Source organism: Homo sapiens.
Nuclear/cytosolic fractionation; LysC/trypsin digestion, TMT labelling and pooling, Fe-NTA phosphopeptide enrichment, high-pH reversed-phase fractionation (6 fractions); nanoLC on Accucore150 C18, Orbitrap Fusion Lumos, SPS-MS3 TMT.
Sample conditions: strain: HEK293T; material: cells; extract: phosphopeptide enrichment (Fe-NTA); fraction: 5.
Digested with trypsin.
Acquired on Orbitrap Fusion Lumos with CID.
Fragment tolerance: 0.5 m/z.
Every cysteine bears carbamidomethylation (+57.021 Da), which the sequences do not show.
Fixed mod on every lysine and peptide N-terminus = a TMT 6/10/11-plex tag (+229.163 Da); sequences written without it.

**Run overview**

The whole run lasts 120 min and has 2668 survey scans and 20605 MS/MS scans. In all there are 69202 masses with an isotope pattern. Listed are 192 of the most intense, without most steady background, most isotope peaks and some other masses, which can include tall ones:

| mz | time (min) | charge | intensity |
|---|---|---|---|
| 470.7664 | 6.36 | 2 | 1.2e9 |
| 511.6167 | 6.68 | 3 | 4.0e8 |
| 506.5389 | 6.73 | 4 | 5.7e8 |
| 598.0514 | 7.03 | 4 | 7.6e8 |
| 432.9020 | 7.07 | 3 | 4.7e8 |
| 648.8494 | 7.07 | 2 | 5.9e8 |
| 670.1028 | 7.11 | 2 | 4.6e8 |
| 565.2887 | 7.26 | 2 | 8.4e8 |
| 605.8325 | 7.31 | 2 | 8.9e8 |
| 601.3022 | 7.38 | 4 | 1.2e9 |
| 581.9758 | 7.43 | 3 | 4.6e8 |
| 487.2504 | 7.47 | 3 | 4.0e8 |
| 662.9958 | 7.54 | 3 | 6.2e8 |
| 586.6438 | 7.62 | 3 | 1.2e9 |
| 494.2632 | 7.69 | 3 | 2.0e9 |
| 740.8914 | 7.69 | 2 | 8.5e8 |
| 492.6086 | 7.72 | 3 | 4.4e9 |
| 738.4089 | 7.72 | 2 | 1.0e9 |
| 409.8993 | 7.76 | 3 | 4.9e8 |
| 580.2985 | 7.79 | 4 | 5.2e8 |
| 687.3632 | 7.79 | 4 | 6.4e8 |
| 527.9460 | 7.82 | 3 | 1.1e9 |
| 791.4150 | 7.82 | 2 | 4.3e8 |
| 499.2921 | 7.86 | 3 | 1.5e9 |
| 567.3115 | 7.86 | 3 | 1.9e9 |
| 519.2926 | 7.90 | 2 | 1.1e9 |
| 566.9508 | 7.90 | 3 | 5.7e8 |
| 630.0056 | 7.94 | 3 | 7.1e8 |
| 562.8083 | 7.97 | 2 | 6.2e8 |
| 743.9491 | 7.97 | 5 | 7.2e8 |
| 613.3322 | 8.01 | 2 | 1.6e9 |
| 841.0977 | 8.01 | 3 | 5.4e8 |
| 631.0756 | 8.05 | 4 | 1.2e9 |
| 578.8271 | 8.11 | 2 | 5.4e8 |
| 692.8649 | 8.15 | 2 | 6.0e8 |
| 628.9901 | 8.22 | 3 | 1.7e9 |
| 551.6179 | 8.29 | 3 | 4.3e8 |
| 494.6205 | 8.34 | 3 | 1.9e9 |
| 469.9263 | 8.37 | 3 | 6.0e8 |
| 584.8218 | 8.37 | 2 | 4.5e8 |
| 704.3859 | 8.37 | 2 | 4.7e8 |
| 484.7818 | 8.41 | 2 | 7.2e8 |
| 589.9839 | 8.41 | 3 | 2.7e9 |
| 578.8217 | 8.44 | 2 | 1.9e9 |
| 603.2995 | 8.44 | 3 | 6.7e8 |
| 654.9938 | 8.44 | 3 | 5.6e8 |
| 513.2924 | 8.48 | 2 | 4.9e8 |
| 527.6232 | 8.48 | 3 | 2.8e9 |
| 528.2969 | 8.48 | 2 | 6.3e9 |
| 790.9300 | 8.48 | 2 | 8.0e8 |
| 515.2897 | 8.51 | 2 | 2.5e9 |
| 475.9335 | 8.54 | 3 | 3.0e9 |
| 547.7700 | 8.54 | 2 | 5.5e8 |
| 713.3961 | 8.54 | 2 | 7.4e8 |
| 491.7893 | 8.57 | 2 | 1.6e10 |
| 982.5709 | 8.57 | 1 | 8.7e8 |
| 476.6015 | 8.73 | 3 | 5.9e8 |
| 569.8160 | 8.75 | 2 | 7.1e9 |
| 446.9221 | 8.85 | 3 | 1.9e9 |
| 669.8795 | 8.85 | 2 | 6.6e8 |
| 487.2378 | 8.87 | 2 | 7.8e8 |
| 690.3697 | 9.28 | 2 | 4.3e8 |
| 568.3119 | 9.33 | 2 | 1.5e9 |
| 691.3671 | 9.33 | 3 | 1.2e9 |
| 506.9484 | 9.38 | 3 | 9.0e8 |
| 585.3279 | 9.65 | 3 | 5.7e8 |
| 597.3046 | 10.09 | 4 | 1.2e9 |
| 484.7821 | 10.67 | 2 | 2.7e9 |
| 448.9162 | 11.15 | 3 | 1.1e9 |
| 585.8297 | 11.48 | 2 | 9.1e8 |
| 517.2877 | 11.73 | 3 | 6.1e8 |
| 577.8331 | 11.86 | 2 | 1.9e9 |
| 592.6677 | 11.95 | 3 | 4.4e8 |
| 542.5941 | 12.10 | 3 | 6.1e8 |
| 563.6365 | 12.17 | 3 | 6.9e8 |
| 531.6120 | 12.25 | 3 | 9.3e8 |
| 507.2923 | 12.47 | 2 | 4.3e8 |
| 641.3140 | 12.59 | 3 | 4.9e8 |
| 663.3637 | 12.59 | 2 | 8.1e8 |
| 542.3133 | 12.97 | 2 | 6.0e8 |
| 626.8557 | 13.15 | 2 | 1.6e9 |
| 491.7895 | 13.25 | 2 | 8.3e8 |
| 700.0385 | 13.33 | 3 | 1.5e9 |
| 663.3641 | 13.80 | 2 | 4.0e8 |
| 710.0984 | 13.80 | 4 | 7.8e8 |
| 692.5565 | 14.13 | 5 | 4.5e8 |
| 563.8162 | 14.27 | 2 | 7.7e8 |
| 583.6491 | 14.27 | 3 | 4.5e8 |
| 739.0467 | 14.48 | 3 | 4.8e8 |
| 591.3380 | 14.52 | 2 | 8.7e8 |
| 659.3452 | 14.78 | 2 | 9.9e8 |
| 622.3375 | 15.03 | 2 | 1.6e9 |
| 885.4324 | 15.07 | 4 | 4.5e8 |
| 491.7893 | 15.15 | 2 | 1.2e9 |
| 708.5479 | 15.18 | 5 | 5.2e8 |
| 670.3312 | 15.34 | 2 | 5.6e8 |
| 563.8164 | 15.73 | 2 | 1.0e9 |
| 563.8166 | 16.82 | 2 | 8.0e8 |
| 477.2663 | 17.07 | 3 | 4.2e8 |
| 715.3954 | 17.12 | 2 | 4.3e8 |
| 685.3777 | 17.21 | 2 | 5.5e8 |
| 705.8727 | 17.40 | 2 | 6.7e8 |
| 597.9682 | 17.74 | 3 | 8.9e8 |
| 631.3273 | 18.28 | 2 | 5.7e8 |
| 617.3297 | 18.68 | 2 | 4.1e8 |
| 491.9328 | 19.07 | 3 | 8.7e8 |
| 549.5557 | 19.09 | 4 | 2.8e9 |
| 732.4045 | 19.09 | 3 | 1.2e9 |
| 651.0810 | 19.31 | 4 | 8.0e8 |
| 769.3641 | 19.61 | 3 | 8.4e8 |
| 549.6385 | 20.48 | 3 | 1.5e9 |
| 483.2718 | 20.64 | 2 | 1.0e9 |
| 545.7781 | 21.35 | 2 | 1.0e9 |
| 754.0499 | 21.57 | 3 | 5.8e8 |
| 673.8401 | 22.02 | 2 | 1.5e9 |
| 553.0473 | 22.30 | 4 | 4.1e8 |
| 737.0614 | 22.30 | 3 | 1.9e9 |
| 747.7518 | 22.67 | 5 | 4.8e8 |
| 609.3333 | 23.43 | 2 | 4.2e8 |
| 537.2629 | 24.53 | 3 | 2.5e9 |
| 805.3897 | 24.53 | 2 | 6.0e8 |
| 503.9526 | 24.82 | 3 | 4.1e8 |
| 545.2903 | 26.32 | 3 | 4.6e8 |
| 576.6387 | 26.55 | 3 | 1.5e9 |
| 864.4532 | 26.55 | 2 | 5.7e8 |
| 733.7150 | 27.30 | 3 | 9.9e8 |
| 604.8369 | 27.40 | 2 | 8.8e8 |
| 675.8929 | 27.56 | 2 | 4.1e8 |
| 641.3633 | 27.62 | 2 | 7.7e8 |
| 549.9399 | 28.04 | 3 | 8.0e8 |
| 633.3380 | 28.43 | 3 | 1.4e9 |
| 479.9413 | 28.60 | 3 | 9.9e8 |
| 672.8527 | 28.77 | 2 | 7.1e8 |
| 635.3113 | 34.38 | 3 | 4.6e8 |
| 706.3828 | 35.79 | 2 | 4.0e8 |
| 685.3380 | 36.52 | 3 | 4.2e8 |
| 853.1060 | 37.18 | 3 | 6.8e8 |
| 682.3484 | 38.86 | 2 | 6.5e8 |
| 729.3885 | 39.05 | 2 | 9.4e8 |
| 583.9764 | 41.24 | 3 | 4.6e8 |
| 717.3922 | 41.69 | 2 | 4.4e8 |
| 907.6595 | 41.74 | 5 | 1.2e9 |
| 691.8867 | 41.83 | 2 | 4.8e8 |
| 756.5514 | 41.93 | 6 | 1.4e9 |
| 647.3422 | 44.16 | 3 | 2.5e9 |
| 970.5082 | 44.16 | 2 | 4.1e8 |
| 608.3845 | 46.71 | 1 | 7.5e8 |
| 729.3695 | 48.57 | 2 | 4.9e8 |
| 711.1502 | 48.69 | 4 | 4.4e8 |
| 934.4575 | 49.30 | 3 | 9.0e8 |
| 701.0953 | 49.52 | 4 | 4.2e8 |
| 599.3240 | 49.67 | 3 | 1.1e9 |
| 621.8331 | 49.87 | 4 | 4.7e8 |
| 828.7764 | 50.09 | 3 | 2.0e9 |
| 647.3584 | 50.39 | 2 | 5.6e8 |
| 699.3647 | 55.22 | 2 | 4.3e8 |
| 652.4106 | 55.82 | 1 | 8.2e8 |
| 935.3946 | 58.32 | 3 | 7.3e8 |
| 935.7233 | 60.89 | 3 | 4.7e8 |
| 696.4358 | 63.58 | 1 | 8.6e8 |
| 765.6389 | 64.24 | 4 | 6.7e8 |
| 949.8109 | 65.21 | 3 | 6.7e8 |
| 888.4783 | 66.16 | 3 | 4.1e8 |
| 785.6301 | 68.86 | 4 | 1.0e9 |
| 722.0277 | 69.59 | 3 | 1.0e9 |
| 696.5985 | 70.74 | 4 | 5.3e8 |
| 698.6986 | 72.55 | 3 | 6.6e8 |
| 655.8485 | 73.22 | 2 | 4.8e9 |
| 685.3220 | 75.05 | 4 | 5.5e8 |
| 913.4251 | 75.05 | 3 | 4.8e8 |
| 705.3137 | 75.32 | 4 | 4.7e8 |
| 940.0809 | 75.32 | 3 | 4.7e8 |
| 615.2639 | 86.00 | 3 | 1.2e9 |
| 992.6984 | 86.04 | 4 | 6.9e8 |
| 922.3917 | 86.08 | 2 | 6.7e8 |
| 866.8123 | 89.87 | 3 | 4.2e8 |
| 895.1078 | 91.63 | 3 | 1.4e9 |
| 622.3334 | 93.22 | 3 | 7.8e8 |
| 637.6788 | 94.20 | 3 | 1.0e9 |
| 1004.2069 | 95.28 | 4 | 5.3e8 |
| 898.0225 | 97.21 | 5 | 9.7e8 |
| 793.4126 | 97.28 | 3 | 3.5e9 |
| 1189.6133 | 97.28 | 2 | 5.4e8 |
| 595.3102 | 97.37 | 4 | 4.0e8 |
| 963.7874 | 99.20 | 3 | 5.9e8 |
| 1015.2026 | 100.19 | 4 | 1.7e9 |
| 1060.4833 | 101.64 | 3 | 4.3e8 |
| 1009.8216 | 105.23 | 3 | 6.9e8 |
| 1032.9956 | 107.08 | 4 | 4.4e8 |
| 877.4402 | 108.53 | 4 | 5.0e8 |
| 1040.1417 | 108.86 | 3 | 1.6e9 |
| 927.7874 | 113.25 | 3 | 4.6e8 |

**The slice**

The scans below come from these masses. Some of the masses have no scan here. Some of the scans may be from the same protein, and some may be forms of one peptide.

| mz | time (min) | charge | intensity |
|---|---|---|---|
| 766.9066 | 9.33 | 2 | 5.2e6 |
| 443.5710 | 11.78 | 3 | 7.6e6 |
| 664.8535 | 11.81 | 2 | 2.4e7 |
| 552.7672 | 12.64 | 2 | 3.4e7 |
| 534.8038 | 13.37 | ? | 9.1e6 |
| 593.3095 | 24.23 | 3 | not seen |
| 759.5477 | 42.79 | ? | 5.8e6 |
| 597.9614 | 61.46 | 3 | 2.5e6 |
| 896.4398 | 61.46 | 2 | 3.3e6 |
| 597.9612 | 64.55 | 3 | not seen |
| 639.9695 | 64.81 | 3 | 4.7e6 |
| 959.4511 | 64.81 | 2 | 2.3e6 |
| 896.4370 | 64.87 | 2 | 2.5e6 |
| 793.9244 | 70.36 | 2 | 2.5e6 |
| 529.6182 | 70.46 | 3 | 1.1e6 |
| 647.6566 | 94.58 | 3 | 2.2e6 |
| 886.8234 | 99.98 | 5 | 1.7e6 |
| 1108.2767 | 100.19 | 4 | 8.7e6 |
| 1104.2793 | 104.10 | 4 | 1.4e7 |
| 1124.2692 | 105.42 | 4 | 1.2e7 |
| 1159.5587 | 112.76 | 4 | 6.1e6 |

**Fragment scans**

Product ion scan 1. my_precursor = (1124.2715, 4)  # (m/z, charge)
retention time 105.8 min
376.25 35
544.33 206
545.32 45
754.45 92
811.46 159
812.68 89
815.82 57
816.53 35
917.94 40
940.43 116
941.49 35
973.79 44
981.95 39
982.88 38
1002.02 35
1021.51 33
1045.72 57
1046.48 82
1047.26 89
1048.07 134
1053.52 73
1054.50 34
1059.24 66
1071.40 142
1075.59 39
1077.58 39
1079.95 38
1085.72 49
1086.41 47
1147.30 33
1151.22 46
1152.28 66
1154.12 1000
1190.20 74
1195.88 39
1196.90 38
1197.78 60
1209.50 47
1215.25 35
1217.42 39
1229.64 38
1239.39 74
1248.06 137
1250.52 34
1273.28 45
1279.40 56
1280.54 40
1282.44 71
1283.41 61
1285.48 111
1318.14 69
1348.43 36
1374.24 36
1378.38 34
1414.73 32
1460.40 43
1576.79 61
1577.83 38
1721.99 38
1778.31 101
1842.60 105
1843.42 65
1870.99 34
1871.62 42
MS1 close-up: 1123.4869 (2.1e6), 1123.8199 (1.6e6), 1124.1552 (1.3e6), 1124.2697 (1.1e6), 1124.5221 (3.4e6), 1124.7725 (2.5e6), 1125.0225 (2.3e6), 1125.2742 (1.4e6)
What each peak is:
376.25	y1
544.33	y3
545.32	y3 isotope
754.45	y5
811.46	y6
940.43	y7
941.49	y7 isotope
981.95	b15(2+)
1046.48	y19-H3PO4(2+)
1047.26	b16(2+)
1053.52	y8
1054.50	y8 isotope
1217.42	y22-H3PO4(2+)
1248.06	b20(2+)
1374.24	b23-H3PO4(2+)
1842.60	b31(2+)
Proposed sequence: YDVDLSLTTQDTEHDMVISTS[Phospho]PSGGS[Phospho]EADIEGPLPAK - doubtful, 35%; else YDVDLSLTTQDTEHDMVISTS[Phospho]PS[Phospho]GGSEADIEGPLPAK - doubtful, 20%; else YDVDLSLTTQDTEHDMVIST[Phospho]S[Phospho]PSGGSEADIEGPLPAK - doubtful, 5%; else YDVDLSLTTQDTEHDMVIS[Phospho]TS[Phospho]PSGGSEADIEGPLPAK - doubtful, 5%
The peaks do not settle the modification site.

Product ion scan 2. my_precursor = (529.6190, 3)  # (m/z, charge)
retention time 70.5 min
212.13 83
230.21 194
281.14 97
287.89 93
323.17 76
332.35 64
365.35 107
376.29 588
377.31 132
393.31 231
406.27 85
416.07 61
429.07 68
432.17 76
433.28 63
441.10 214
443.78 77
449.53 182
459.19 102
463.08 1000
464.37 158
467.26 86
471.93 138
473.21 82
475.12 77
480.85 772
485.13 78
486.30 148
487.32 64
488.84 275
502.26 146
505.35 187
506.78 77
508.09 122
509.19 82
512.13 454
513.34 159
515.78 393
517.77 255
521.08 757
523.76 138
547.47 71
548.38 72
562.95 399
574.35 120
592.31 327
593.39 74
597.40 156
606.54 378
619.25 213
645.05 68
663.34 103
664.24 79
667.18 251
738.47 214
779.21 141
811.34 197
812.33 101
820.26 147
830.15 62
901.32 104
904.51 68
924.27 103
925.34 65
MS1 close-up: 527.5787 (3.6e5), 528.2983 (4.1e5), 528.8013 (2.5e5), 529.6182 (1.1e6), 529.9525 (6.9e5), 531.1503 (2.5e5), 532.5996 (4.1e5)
What each peak is:
332.35	y4(2+)
376.29	y1
377.31	y1 isotope
406.27	b5(2+)
449.53	b7-H3PO4(2+)
463.08	b6(2+)
523.76	precursor-H2O(3+)
562.95	b8(2+)
574.35	y3-H2O
592.31	y3
593.39	y3 isotope
597.40	b9-H2O(2+) or b3
606.54	b9(2+)
663.34	y4
811.34	b5
812.33	b5 isotope
Proposed sequence: SIS[Phospho]VDLAESK - tentative, 60%; else S[Phospho]ISVDLAESK - doubtful, 35%
The peaks do not settle the modification site.

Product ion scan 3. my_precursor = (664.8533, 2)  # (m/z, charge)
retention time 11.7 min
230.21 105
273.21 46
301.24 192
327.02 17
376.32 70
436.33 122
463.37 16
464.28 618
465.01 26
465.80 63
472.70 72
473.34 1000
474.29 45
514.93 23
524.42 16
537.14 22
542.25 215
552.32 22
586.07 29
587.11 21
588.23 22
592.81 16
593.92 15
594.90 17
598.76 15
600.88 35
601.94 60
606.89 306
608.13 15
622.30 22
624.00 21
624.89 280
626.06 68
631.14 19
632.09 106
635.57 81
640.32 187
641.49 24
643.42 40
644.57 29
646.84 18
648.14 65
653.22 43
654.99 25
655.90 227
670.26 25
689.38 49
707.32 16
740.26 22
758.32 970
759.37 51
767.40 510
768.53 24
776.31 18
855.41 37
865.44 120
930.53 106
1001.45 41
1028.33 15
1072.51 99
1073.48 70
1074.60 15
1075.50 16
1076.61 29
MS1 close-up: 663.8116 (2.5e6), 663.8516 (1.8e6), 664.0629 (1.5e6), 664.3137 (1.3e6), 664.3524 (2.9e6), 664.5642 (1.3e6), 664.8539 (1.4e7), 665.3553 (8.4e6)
What each peak is:
273.21	a1
301.24	b1
376.32	y1
436.33	a2
464.28	b2
465.80	y6-H3PO4(2+)
473.34	y2
474.29	y2 isotope
514.93	y6(2+)
542.25	y3-H3PO4
622.30	y3-H2O
640.32	y3
641.49	y3 isotope
655.90	precursor-H2O(2+)
689.38	b4
758.32	b5-H3PO4
759.37	b5-H3PO4 isotope
767.40	y5-H3PO4
855.41	b6-H3PO4
865.44	y5
930.53	y6-H3PO4
Proposed sequence: AYPQS[Phospho]PK - confident, 99%

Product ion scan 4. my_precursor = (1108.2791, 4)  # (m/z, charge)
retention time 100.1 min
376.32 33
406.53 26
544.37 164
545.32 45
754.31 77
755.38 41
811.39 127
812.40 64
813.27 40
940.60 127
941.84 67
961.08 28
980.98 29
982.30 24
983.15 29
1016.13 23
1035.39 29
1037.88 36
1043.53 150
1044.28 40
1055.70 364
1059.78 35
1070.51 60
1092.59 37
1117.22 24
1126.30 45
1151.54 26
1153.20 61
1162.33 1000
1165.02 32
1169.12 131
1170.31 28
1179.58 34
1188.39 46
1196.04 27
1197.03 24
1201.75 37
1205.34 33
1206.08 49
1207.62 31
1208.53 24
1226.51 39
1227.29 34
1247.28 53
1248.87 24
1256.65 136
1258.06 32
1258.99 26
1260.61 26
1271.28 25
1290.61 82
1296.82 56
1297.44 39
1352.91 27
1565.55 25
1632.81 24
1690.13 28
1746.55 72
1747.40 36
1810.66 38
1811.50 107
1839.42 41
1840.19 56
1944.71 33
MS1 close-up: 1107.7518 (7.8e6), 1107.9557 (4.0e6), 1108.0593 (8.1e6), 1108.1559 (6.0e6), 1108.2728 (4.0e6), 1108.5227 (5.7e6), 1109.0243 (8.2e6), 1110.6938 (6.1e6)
What each peak is:
376.32	y1
544.37	y3
545.32	y3 isotope
811.39	y6
812.40	y6 isotope
940.60	y7
961.08	y17(2+)
1205.34	b19(2+)
Proposed sequence: YDVDLSLTTQDTEHDM[Oxidation]VISTS[Phospho]PSGGSEADIEGPLPAK - tentative, 40%; else YDVDLSLTTQDTEHDM[Oxidation]VISTSPSGGS[Phospho]EADIEGPLPAK - doubtful, 15%; else YDVDLSLTTQDTEHDM[Oxidation]VISTSPS[Phospho]GGSEADIEGPLPAK - doubtful, 10%; else YDVDLSLTTQDTEHDM[Oxidation]VIS[Phospho]TSPSGGSEADIEGPLPAK - doubtful, 5%
The peaks do not settle the modification site.

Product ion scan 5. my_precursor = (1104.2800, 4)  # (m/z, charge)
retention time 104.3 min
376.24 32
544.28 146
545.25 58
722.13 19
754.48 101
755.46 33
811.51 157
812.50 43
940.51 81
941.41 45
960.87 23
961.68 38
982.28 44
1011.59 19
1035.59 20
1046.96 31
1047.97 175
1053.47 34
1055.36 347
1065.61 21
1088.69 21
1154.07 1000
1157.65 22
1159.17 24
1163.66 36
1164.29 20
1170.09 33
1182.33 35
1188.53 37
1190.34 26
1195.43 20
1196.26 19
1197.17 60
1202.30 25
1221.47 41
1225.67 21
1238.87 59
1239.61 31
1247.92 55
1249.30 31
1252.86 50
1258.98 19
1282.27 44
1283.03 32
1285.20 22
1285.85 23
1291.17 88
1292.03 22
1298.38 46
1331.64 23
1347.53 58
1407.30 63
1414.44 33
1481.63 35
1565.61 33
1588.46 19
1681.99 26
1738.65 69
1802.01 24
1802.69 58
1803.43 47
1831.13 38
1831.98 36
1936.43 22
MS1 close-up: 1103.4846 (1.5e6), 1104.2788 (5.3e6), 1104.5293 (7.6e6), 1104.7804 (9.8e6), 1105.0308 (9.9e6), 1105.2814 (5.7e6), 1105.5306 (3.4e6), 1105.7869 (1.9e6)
What each peak is:
376.24	y1
544.28	y3
545.25	y3 isotope
754.48	y5
755.46	y5 isotope
811.51	y6
812.50	y6 isotope
940.51	y7
941.41	y7 isotope
1047.97	b16(2+)
1055.36	y19(2+)
1197.17	b19(2+)
1239.61	y10
1282.27	b21-H3PO4(2+)
Proposed sequence: YDVDLSLTTQDTEHDMVISTS[Phospho]PSGGSEADIEGPLPAK - tentative, 45%; else YDVDLSLTTQDTEHDMVISTSPS[Phospho]GGSEADIEGPLPAK - doubtful, 20%; else YDVDLSLTTQDTEHDMVISTSPSGGS[Phospho]EADIEGPLPAK - doubtful, 15%
The peaks do not settle the modification site.

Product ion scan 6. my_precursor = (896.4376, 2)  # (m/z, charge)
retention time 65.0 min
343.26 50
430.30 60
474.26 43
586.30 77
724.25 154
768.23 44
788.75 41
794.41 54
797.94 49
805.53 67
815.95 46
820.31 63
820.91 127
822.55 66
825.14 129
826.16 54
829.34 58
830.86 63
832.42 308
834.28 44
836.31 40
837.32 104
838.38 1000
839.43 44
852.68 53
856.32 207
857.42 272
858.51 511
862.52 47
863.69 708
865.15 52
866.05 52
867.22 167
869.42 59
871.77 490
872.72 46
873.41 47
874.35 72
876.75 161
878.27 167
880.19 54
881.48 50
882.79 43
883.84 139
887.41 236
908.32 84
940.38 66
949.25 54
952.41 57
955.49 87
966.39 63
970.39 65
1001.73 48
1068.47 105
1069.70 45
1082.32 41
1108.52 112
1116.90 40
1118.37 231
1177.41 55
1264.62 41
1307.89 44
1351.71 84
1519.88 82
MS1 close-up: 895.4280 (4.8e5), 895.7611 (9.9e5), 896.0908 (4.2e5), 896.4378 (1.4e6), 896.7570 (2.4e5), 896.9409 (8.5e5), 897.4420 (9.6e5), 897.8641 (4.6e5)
What each peak is:
343.26	b1
430.30	b2
474.26	y4
586.30	b4-H3PO4
724.25	y6
768.23	b5-NH3
820.31	y7-NH3
837.32	y7
856.32	a6
857.42	b7-H3PO4
887.41	precursor-H2O(2+)
908.32	y8
955.49	b7
970.39	b8-H3PO4
1068.47	b8
1108.52	y10
1177.41	y11-H3PO4
1264.62	y12-H3PO4
1351.71	y13-H3PO4
Proposed sequence: LSSS[Phospho]TVAISYSPDR - leaning, 70%; else LSS[Phospho]STVAISYSPDR - doubtful, 25%
The peaks do not settle the modification site.

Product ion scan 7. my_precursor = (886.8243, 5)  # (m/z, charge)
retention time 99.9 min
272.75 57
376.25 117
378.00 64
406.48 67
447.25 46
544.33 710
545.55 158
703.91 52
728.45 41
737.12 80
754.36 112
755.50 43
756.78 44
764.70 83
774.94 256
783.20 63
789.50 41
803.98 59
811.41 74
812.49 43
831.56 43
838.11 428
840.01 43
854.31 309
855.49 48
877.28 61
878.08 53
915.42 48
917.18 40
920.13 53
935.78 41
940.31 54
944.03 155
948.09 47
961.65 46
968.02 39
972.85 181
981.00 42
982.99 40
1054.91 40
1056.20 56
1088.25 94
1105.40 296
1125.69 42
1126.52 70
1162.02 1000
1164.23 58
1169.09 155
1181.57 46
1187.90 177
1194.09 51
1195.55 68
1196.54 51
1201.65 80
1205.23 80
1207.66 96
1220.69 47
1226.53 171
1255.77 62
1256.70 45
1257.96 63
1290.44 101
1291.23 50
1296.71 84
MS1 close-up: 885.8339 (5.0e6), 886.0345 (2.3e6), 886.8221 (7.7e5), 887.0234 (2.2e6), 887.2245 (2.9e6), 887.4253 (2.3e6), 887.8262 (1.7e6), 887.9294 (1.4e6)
What each peak is:
272.75	y3(2+)
376.25	y1
447.25	y2
544.33	y3
728.45	y12(2+)
754.36	y5
755.50	y5 isotope
811.41	y6
812.49	y6 isotope
1054.91	y19(2+)
1105.40	b17(2+)
1162.02	b18(2+)
1205.23	b19(2+)
1255.77	b20(2+)
1290.44	b21-H3PO4(2+)
Proposed sequence: YDVDLSLTTQDTEHDM[Oxidation]VISTS[Phospho]PSGGSEADIEGPLPAK - doubtful, 30%; else YDVDLS[Phospho]LTTQDTEHDM[Oxidation]VISTSPSGGSEADIEGPLPAK - doubtful, 15%; else YDVDLSLTTQDT[Phospho]EHDM[Oxidation]VISTSPSGGSEADIEGPLPAK - doubtful, 10%; else YDVDLSLTT[Phospho]QDTEHDM[Oxidation]VISTSPSGGSEADIEGPLPAK - doubtful, 5%
The peaks do not settle the modification site.

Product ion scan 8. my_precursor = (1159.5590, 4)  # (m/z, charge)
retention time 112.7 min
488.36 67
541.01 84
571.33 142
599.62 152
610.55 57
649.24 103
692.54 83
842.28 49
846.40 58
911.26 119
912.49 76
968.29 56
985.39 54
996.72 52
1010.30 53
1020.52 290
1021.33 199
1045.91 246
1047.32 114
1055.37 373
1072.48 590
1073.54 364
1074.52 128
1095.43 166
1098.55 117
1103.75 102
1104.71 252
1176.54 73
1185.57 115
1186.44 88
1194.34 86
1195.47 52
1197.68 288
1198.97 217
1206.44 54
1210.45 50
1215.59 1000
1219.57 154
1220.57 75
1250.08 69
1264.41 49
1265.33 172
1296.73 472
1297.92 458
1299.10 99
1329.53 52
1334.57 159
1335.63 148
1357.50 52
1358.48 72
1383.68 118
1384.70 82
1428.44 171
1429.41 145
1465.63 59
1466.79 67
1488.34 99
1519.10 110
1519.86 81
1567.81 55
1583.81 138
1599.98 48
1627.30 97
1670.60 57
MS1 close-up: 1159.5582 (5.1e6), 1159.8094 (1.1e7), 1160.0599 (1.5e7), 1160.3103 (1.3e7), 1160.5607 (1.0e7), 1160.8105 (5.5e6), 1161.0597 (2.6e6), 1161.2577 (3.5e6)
What each peak is:
571.33	b3
610.55	y11(2+)
692.54	b11(2+)
846.40	y8
985.39	b7
1020.52	y19(2+)
1072.48	y10
1073.54	y10 isotope
1098.55	b8
1185.57	b20-H3PO4(2+) or b19(2+)
1197.68	b9
1219.57	y11
1220.57	y11 isotope
1250.08	b21-H3PO4(2+)
1264.41	y23(2+)
1296.73	b10
1297.92	b10 isotope
1329.53	y24(2+)
1334.57	y12
1335.63	y12 isotope
1383.68	b11
1384.70	b11 isotope
1428.44	y26(2+)
1465.63	y13
1466.79	y13 isotope
1519.10	y27(2+)
1599.98	b13
Proposed sequence: VLEPSETLVVSSET[Phospho]PTEVYPEPSTSTTMDFPESSAIEALR - tentative, 50%; else VLEPSETLVVSS[Phospho]ETPTEVYPEPSTSTTMDFPESSAIEALR - doubtful, 15%; else VLEPSETLVVSSETPT[Phospho]EVYPEPSTSTTMDFPESSAIEALR - doubtful, 5%
The peaks do not settle the modification site.

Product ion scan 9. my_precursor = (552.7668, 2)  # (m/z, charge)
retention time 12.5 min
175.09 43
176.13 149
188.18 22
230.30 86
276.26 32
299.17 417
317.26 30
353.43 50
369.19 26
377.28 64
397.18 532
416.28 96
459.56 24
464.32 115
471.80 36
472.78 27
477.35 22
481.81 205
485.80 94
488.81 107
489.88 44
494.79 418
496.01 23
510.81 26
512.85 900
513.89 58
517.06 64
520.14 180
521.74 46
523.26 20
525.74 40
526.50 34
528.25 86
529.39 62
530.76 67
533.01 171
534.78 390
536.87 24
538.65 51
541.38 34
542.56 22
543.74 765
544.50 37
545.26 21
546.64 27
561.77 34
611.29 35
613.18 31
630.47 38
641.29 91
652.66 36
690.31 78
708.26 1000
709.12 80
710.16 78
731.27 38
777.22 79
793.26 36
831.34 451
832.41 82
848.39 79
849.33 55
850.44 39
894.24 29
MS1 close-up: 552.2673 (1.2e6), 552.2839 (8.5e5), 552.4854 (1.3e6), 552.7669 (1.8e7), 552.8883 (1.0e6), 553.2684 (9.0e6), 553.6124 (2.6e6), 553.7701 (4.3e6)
What each peak is:
175.09	y1
276.26	y2
369.19	a1
377.28	y3
397.18	b1
464.32	y4
543.74	precursor-H2O(2+)
611.29	y5
630.47	b4-H3PO4
641.29	b3
690.31	y6-H2O
708.26	y6
709.12	y6 isotope
731.27	b5-H3PO4
Proposed sequence: S[Phospho]PFSTTR - confident, 99%

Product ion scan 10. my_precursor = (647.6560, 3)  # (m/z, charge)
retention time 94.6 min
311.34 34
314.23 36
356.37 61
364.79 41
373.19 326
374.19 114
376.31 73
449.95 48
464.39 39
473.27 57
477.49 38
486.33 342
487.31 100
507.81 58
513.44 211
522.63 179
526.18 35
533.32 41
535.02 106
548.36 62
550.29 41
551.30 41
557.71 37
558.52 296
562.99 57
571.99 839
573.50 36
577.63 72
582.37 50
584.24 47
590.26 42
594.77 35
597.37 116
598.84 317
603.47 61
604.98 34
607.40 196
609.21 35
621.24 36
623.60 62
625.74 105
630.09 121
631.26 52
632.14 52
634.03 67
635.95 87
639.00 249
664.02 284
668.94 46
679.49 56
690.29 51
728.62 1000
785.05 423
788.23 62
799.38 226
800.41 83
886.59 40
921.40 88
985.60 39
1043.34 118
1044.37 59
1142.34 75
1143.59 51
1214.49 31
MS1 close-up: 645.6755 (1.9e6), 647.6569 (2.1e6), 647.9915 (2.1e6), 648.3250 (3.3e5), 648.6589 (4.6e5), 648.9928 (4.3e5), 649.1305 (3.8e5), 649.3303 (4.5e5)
What each peak is:
373.19	y3
374.19	y3 isotope
449.95	y8(2+)
473.27	b7-H3PO4(2+)
486.33	y4
487.31	y4 isotope
513.44	b7-H2O(2+)
522.63	b8-H3PO4(2+) or b7(2+)
558.52	b9-H3PO4(2+)
571.99	b8(2+)
597.37	y5-H2O
607.40	b9(2+)
664.02	b10(2+)
679.49	b11-H3PO4(2+)
690.29	b4-H3PO4
728.62	b11(2+) or y6
785.05	b12(2+)
788.23	b4
799.38	y7
800.41	y7 isotope
1043.34	b7
1142.34	b8
Proposed sequence: FDS[Phospho]EPSAVALELPTR - leaning, 80%; else FDSEPS[Phospho]AVALELPTR - doubtful, 10%
The peaks do not settle the modification site.

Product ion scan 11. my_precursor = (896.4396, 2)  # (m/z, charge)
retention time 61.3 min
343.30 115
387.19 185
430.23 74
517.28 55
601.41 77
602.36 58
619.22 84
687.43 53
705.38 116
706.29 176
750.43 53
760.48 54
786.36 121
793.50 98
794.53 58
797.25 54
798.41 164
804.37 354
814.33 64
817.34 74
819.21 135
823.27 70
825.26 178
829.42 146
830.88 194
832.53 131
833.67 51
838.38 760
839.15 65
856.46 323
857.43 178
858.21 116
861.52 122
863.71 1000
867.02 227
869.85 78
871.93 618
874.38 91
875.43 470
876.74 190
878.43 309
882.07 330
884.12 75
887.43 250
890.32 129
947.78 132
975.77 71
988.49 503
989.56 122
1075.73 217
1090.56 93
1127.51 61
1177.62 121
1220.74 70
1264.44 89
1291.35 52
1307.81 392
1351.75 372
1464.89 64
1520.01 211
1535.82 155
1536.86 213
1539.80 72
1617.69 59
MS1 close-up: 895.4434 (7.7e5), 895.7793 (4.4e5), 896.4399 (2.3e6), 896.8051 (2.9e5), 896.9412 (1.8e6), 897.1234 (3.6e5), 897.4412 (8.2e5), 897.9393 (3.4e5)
What each peak is:
343.30	b1
387.19	y3
430.23	b2
517.28	b3
619.22	y5-H3PO4
687.43	b5-H2O
705.38	b5
706.29	y6-H3PO4
786.36	b6-H2O or y6-H2O
804.37	y6 or b6
819.21	y7-H3PO4
875.43	b7
887.43	precursor-H2O(2+)
890.32	y8-H3PO4
988.49	y8
1075.73	b9
1090.56	y10-H3PO4
1177.62	y11-H3PO4
1220.74	b10-H2O
1264.44	y12-H3PO4
1307.81	b11-H3PO4
1351.75	y13-H3PO4
1617.69	b13
Proposed sequence: LSSSTVAISYS[Phospho]PDR - confident, 98%

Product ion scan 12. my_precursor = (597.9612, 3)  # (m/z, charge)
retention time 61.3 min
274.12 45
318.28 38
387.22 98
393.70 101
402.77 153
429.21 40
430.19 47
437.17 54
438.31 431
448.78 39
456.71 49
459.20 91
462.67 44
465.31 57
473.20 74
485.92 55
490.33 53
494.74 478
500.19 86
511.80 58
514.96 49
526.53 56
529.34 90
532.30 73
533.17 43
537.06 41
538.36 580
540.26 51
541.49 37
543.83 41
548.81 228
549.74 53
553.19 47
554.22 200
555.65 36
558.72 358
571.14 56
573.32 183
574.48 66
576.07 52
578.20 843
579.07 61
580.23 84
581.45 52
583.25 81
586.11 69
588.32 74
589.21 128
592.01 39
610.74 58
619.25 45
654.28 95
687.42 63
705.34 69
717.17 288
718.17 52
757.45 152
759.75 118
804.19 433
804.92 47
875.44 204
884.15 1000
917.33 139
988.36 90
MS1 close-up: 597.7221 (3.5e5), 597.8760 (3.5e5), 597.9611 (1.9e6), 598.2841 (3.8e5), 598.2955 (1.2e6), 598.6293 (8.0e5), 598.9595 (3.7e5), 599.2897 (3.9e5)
The same neutral mass as scan 11, at another charge and at about the same time. The peaks in common include that scan's b2, b5, b7, y3 and y8.
What each peak is:
387.22	y3
402.77	y6(2+) or b6(2+)
430.19	b2
438.31	b7(2+)
459.20	y7(2+)
494.74	y8(2+) or b8(2+)
529.34	b9-H2O(2+)
538.36	b9(2+)
554.22	y4
589.21	y11-H3PO4(2+)
619.25	y5-H3PO4
654.28	b11-H3PO4(2+)
687.42	b5-H2O
705.34	b5
717.17	y5
718.17	y5 isotope
804.19	y6
875.44	b7
917.33	y7
988.36	y8
Proposed sequence: LSSSTVAISYS[Phospho]PDR - confident, 99%

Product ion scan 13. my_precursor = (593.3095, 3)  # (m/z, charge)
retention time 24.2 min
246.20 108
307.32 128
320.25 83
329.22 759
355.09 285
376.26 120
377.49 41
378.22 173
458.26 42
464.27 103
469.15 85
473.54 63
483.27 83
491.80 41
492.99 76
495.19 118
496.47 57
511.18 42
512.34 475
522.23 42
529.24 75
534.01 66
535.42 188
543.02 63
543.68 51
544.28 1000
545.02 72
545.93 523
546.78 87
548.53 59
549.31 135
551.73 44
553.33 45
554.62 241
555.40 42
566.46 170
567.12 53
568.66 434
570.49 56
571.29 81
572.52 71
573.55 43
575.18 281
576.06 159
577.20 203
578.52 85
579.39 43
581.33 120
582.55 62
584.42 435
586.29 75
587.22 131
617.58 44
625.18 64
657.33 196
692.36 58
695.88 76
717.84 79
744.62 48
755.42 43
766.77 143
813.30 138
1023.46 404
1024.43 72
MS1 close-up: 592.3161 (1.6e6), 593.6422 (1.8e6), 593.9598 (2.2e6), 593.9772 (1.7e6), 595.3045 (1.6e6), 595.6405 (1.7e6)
What each peak is:
246.20	y2
329.22	b4-H3PO4(2+)
378.22	b4(2+) or b5-H3PO4(2+)
483.27	b6(2+)
511.18	y5-H2O
512.34	y11(2+)
529.24	y5
586.29	y6
657.33	b4-H3PO4
717.84	b13-H3PO4(2+)
755.42	b4
766.77	b13(2+)
813.30	y9
1023.46	y11
1024.43	y11 isotope
Proposed sequence: SRTT[Phospho]PLGGLGPGEAR - leaning, 75%; else SRT[Phospho]TPLGGLGPGEAR - doubtful, 15%; else S[Phospho]RTTPLGGLGPGEAR - doubtful, 10%
The peaks do not settle the modification site.

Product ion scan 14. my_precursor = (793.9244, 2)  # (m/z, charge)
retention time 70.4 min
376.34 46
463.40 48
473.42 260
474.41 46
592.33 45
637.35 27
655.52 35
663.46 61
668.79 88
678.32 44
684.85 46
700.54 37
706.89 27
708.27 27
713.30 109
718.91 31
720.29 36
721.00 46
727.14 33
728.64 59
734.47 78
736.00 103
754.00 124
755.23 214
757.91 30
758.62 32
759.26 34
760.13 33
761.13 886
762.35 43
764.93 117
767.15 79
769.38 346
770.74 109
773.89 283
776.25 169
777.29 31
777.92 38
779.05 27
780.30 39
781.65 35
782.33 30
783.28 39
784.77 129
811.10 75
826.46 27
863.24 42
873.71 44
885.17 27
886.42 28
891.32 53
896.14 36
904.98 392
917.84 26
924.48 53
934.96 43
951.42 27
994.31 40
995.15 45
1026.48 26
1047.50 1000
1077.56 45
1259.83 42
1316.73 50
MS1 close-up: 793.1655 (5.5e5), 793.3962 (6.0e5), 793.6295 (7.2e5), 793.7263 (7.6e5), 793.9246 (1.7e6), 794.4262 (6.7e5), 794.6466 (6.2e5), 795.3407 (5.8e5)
What each peak is:
376.34	y1
463.40	y2
592.33	y3
663.46	y4
678.32	b4-H2O
713.30	b5-H3PO4
776.25	y5
777.29	y5 isotope
784.77	precursor-H2O(2+)
826.46	b6-H3PO4
891.32	y6
924.48	b6
1026.48	b8-H3PO4
1077.56	y8
Proposed sequence: S[Phospho]ISVDLAESK - fairly confident, 85%; else SIS[Phospho]VDLAESK - doubtful, 5%
The peaks do not settle the modification site.

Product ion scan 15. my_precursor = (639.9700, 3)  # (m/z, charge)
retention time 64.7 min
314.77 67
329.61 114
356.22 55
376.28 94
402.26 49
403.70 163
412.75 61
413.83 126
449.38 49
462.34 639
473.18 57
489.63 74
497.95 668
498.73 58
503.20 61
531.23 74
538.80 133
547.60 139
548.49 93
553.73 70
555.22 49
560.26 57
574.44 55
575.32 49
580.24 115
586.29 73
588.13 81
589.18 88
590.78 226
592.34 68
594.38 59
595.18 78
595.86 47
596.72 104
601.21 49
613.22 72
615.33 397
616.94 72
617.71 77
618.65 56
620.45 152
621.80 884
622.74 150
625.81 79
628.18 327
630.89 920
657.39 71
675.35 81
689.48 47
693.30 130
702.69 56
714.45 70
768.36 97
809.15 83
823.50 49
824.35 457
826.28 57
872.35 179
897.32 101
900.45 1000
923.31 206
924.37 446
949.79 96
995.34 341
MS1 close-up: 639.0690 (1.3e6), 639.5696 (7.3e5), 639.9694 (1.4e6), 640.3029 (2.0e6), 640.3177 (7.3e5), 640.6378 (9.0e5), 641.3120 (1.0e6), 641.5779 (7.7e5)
What each peak is:
356.22	y6-H3PO4(2+)
402.26	y3
413.83	y7-H3PO4(2+)
449.38	y8-H3PO4(2+)
462.34	b6(2+) or y7(2+)
497.95	b7(2+) or y8(2+)
531.23	y4
538.80	y9-H2O(2+)
547.60	y9(2+)
555.22	b8(2+)
592.34	b3
596.72	b9-H3PO4(2+)
613.22	y10(2+)
628.18	y5
675.35	b4-H2O
693.30	b4
809.15	y6
823.50	b13-H3PO4(2+)
824.35	b5
826.28	y7-H3PO4
872.35	b13(2+)
897.32	y8-H3PO4
923.31	b6
924.37	y7
995.34	y8
Proposed sequence: QSFTMVADT[Phospho]PENLR - confident, 99%

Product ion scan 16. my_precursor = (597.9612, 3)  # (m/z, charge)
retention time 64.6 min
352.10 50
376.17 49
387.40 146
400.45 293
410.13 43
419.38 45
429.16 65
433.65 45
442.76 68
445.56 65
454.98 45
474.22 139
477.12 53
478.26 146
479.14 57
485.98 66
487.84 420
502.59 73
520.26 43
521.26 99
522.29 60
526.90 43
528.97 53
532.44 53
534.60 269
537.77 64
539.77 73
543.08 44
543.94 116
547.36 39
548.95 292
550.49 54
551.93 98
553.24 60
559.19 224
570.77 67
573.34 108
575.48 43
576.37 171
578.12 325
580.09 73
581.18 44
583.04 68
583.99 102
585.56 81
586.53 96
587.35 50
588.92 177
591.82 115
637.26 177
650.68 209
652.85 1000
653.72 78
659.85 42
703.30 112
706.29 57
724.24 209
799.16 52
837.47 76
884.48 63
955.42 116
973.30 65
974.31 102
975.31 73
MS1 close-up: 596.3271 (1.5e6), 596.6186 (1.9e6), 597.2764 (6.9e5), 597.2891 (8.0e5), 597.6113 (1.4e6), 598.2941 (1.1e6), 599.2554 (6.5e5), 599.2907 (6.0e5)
What each peak is:
419.38	y7(2+)
474.22	y4
478.26	b7(2+)
534.60	b8(2+)
578.12	b9(2+)
637.26	y5
703.30	b11(2+)
706.29	y6-H2O
724.24	y6
837.47	y7
884.48	b6
955.42	b7
Proposed sequence: LSSS[Phospho]TVAISYSPDR - doubtful, 30%; else LSS[Phospho]STVAISYSPDR - doubtful, 25%; else LS[Phospho]SSTVAISYSPDR - doubtful, 25%; else LSSST[Phospho]VAISYSPDR - doubtful, 20%
The peaks do not settle the modification site.

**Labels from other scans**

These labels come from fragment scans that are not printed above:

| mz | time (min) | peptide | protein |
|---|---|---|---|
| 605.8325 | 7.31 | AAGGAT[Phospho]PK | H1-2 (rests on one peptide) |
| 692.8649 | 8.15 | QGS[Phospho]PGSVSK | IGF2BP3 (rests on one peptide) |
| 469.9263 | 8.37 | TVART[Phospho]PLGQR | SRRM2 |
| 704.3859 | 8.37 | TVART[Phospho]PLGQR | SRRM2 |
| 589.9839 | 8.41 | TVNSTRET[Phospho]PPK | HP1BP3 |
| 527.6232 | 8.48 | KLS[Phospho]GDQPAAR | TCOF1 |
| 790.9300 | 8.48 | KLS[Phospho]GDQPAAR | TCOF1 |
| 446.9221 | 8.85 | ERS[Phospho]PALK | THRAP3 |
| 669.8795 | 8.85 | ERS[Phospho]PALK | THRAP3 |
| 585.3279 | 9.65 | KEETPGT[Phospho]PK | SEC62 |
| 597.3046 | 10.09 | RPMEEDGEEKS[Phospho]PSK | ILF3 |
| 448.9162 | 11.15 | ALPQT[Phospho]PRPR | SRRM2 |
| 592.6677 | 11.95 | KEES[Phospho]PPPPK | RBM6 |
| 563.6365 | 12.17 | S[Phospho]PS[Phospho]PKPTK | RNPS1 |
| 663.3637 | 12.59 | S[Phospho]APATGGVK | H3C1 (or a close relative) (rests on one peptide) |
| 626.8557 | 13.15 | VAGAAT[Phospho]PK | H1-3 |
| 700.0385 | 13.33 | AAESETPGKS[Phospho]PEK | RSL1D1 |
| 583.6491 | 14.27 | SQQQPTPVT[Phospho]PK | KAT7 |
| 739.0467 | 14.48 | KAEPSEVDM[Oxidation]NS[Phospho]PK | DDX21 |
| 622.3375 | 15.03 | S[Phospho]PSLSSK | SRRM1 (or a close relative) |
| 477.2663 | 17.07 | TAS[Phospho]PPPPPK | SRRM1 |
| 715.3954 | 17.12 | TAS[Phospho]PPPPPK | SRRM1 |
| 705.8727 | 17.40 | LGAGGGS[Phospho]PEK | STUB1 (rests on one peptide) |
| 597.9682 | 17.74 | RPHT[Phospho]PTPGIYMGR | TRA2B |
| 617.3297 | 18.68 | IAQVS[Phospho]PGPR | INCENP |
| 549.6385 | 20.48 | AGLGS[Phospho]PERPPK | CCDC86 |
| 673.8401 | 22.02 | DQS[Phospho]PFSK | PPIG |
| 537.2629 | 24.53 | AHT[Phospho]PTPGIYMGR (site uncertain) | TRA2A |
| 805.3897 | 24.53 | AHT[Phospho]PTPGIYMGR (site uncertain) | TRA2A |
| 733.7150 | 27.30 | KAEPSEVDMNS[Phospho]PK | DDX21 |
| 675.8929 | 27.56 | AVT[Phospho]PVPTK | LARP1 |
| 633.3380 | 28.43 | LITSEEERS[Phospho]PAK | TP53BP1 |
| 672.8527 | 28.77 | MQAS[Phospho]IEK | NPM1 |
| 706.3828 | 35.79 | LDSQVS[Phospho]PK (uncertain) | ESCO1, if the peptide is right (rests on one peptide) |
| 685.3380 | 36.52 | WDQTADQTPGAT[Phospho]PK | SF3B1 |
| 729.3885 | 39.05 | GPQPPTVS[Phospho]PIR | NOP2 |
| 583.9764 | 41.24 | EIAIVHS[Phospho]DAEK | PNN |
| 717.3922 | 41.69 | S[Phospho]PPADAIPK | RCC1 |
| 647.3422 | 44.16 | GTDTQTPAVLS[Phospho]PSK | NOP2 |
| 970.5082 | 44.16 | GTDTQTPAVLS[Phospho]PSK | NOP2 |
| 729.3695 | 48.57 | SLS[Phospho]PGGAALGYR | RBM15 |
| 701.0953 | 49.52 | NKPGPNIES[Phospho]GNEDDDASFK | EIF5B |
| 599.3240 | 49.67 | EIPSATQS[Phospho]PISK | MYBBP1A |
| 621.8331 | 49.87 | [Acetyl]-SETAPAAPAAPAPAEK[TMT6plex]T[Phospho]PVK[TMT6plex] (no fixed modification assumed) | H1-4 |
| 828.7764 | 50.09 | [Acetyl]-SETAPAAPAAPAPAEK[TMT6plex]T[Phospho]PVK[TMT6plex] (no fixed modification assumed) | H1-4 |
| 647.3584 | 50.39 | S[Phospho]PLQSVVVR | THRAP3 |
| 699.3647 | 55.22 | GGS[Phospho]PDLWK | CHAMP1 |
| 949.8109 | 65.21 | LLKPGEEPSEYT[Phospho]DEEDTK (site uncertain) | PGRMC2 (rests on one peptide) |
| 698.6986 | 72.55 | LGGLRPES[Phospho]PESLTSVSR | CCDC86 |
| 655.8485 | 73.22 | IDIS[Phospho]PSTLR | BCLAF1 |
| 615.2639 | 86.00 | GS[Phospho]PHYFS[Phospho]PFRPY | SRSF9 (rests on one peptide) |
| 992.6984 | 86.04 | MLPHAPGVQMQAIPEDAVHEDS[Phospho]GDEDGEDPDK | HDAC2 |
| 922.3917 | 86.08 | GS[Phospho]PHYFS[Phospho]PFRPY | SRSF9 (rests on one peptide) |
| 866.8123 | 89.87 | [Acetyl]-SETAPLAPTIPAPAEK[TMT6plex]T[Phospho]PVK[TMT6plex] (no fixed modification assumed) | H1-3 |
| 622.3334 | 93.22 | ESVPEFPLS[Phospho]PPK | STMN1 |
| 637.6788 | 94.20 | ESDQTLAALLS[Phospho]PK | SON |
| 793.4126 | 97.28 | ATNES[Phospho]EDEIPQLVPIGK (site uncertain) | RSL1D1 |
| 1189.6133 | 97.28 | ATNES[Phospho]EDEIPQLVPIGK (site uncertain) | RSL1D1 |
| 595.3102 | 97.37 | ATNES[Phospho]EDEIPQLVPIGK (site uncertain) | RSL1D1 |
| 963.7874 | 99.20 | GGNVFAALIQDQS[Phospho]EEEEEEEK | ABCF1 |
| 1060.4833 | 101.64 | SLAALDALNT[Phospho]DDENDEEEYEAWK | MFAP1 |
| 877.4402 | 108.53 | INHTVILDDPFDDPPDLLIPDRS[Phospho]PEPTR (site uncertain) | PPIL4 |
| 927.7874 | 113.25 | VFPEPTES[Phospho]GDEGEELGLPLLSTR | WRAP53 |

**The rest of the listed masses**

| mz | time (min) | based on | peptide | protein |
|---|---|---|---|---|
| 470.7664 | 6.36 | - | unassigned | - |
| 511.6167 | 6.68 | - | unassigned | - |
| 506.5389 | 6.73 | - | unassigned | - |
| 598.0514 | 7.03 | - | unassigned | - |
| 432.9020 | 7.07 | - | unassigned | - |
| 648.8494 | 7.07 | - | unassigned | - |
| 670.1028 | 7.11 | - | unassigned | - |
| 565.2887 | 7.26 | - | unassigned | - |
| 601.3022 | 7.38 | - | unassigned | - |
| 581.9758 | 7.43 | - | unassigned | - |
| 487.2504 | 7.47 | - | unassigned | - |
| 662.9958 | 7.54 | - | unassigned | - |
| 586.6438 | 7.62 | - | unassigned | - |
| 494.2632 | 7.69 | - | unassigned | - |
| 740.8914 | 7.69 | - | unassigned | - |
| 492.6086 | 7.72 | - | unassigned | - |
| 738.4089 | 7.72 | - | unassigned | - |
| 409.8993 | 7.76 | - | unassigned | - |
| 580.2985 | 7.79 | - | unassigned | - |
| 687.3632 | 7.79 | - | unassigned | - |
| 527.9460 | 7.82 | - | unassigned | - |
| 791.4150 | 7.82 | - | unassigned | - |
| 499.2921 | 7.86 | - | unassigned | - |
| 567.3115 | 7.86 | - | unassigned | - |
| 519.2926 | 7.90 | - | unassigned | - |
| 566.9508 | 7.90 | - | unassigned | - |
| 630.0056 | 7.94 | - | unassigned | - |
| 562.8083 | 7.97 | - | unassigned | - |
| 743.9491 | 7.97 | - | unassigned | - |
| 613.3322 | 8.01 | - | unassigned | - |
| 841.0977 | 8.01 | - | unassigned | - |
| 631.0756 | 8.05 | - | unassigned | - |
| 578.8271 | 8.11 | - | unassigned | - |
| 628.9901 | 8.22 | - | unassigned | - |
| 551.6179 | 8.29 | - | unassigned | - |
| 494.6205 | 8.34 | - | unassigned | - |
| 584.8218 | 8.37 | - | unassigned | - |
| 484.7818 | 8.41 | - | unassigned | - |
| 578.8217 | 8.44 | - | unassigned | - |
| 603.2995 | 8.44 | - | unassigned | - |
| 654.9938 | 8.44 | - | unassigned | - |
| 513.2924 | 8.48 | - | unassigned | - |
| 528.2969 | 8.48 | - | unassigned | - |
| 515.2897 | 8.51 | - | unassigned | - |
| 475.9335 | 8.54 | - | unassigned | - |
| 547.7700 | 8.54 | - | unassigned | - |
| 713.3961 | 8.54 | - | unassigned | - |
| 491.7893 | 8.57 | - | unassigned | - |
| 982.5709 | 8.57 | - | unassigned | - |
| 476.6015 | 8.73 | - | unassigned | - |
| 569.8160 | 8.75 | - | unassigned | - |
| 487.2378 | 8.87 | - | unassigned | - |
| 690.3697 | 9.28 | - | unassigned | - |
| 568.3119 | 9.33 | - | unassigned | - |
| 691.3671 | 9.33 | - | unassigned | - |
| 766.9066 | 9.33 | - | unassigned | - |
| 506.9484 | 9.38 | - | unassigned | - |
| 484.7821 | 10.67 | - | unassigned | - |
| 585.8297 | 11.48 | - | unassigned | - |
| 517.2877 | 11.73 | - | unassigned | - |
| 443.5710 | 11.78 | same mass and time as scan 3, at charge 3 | AYPQS[Phospho]PK | MAP7D2 |
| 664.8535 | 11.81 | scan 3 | AYPQS[Phospho]PK | MAP7D2 |
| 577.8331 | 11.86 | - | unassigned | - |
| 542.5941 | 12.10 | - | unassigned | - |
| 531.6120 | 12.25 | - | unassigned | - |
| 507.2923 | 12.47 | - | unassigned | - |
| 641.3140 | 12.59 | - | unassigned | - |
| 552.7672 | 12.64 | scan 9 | S[Phospho]PFSTTR | PJA1 |
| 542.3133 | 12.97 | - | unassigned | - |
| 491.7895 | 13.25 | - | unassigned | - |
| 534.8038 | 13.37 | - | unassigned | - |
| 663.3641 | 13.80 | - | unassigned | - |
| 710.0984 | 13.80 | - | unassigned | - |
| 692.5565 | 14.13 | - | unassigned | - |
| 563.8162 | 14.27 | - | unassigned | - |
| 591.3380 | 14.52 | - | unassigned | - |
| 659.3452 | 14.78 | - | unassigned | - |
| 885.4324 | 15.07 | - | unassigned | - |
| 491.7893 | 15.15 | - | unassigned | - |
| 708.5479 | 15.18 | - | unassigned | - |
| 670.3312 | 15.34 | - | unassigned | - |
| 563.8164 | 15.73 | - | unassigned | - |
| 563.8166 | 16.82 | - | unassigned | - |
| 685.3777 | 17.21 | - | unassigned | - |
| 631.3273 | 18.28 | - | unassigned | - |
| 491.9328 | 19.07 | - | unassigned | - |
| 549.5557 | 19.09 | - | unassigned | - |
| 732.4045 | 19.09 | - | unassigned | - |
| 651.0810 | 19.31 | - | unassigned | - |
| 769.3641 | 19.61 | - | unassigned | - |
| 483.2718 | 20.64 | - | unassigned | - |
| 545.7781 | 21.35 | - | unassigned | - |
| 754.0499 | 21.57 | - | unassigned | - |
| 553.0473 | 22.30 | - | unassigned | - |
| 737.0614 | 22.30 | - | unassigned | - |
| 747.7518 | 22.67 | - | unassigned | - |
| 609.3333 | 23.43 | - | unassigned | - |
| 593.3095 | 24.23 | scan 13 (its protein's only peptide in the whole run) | SRTT[Phospho]PLGGLGPGEAR (site uncertain) | FBRSL1 (rests on one peptide) |
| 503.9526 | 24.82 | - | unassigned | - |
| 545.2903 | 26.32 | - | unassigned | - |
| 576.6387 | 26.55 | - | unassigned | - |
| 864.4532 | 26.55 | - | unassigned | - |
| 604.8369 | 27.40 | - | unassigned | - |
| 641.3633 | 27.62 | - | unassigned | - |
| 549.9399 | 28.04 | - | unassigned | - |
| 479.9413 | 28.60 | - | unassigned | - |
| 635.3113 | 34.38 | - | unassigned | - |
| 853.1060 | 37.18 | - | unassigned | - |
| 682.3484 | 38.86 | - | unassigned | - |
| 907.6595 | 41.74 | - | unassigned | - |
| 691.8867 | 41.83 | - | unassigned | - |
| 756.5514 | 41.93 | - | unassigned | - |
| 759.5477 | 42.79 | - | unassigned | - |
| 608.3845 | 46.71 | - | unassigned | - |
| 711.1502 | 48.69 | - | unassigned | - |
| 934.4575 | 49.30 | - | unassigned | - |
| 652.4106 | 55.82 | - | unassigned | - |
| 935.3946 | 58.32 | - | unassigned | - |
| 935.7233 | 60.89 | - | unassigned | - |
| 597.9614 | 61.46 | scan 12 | LSSSTVAISYS[Phospho]PDR | MAP7D2 |
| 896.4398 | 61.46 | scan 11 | LSSSTVAISYS[Phospho]PDR | MAP7D2 |
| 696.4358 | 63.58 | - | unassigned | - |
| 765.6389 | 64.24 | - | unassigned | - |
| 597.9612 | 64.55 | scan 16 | LSSS[Phospho]TVAISYSPDR (site uncertain) | MAP7D2 |
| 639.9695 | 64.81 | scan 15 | QSFTMVADT[Phospho]PENLR | LASP1 |
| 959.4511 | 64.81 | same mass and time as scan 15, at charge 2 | QSFTMVADT[Phospho]PENLR | LASP1 |
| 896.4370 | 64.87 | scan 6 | LSSS[Phospho]TVAISYSPDR (site uncertain) | MAP7D2 |
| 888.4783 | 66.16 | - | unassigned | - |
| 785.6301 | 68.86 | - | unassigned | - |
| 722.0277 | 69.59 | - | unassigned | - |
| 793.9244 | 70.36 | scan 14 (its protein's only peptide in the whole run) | S[Phospho]ISVDLAESK (site uncertain) | DSN1 (rests on one peptide) |
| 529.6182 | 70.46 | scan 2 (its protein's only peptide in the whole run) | SIS[Phospho]VDLAESK (site uncertain) | DSN1 (rests on one peptide) |
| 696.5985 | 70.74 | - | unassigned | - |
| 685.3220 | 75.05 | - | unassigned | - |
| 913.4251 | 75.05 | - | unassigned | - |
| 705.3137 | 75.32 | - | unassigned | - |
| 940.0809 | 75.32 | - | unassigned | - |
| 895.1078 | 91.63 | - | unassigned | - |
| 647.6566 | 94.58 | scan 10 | FDS[Phospho]EPSAVALELPTR (site uncertain) | SON |
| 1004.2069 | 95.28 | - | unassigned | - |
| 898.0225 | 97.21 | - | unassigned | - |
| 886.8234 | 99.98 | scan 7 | YDVDLSLTTQDTEHDM[Oxidation]VISTS[Phospho]PSGGSEADIEGPLPAK (only a guess) | SON, if the peptide is right |
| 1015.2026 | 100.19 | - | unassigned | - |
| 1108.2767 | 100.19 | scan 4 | YDVDLSLTTQDTEHDM[Oxidation]VISTS[Phospho]PSGGSEADIEGPLPAK (only a guess) | SON, if the peptide is right |
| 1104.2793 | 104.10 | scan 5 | YDVDLSLTTQDTEHDMVISTS[Phospho]PSGGSEADIEGPLPAK (site uncertain) | SON |
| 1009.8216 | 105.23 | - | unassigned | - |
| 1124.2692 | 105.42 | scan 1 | YDVDLSLTTQDTEHDMVISTS[Phospho]PSGGS[Phospho]EADIEGPLPAK (only a guess) | SON, if the peptide is right |
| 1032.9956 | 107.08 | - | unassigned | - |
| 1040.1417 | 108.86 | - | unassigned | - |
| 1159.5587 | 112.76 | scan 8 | VLEPSETLVVSSET[Phospho]PTEVYPEPSTSTTMDFPESSAIEALR (uncertain) | SON, if the peptide is right |

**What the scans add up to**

- Scans 3, 6, 11, 12 and 16: 2 peptides of MAP7 domain-containing protein 2 (MAP7D2, Q96T17). These scans cover residues 185-198 and 300-306 of its 732 residues.
- Scans 5 and 10: 2 peptides of Protein SON (SON, P18583). These scans cover residues 158-172 and 1626-1662 of its 2426 residues. Scans 1, 4, 7 and 8 may belong here too.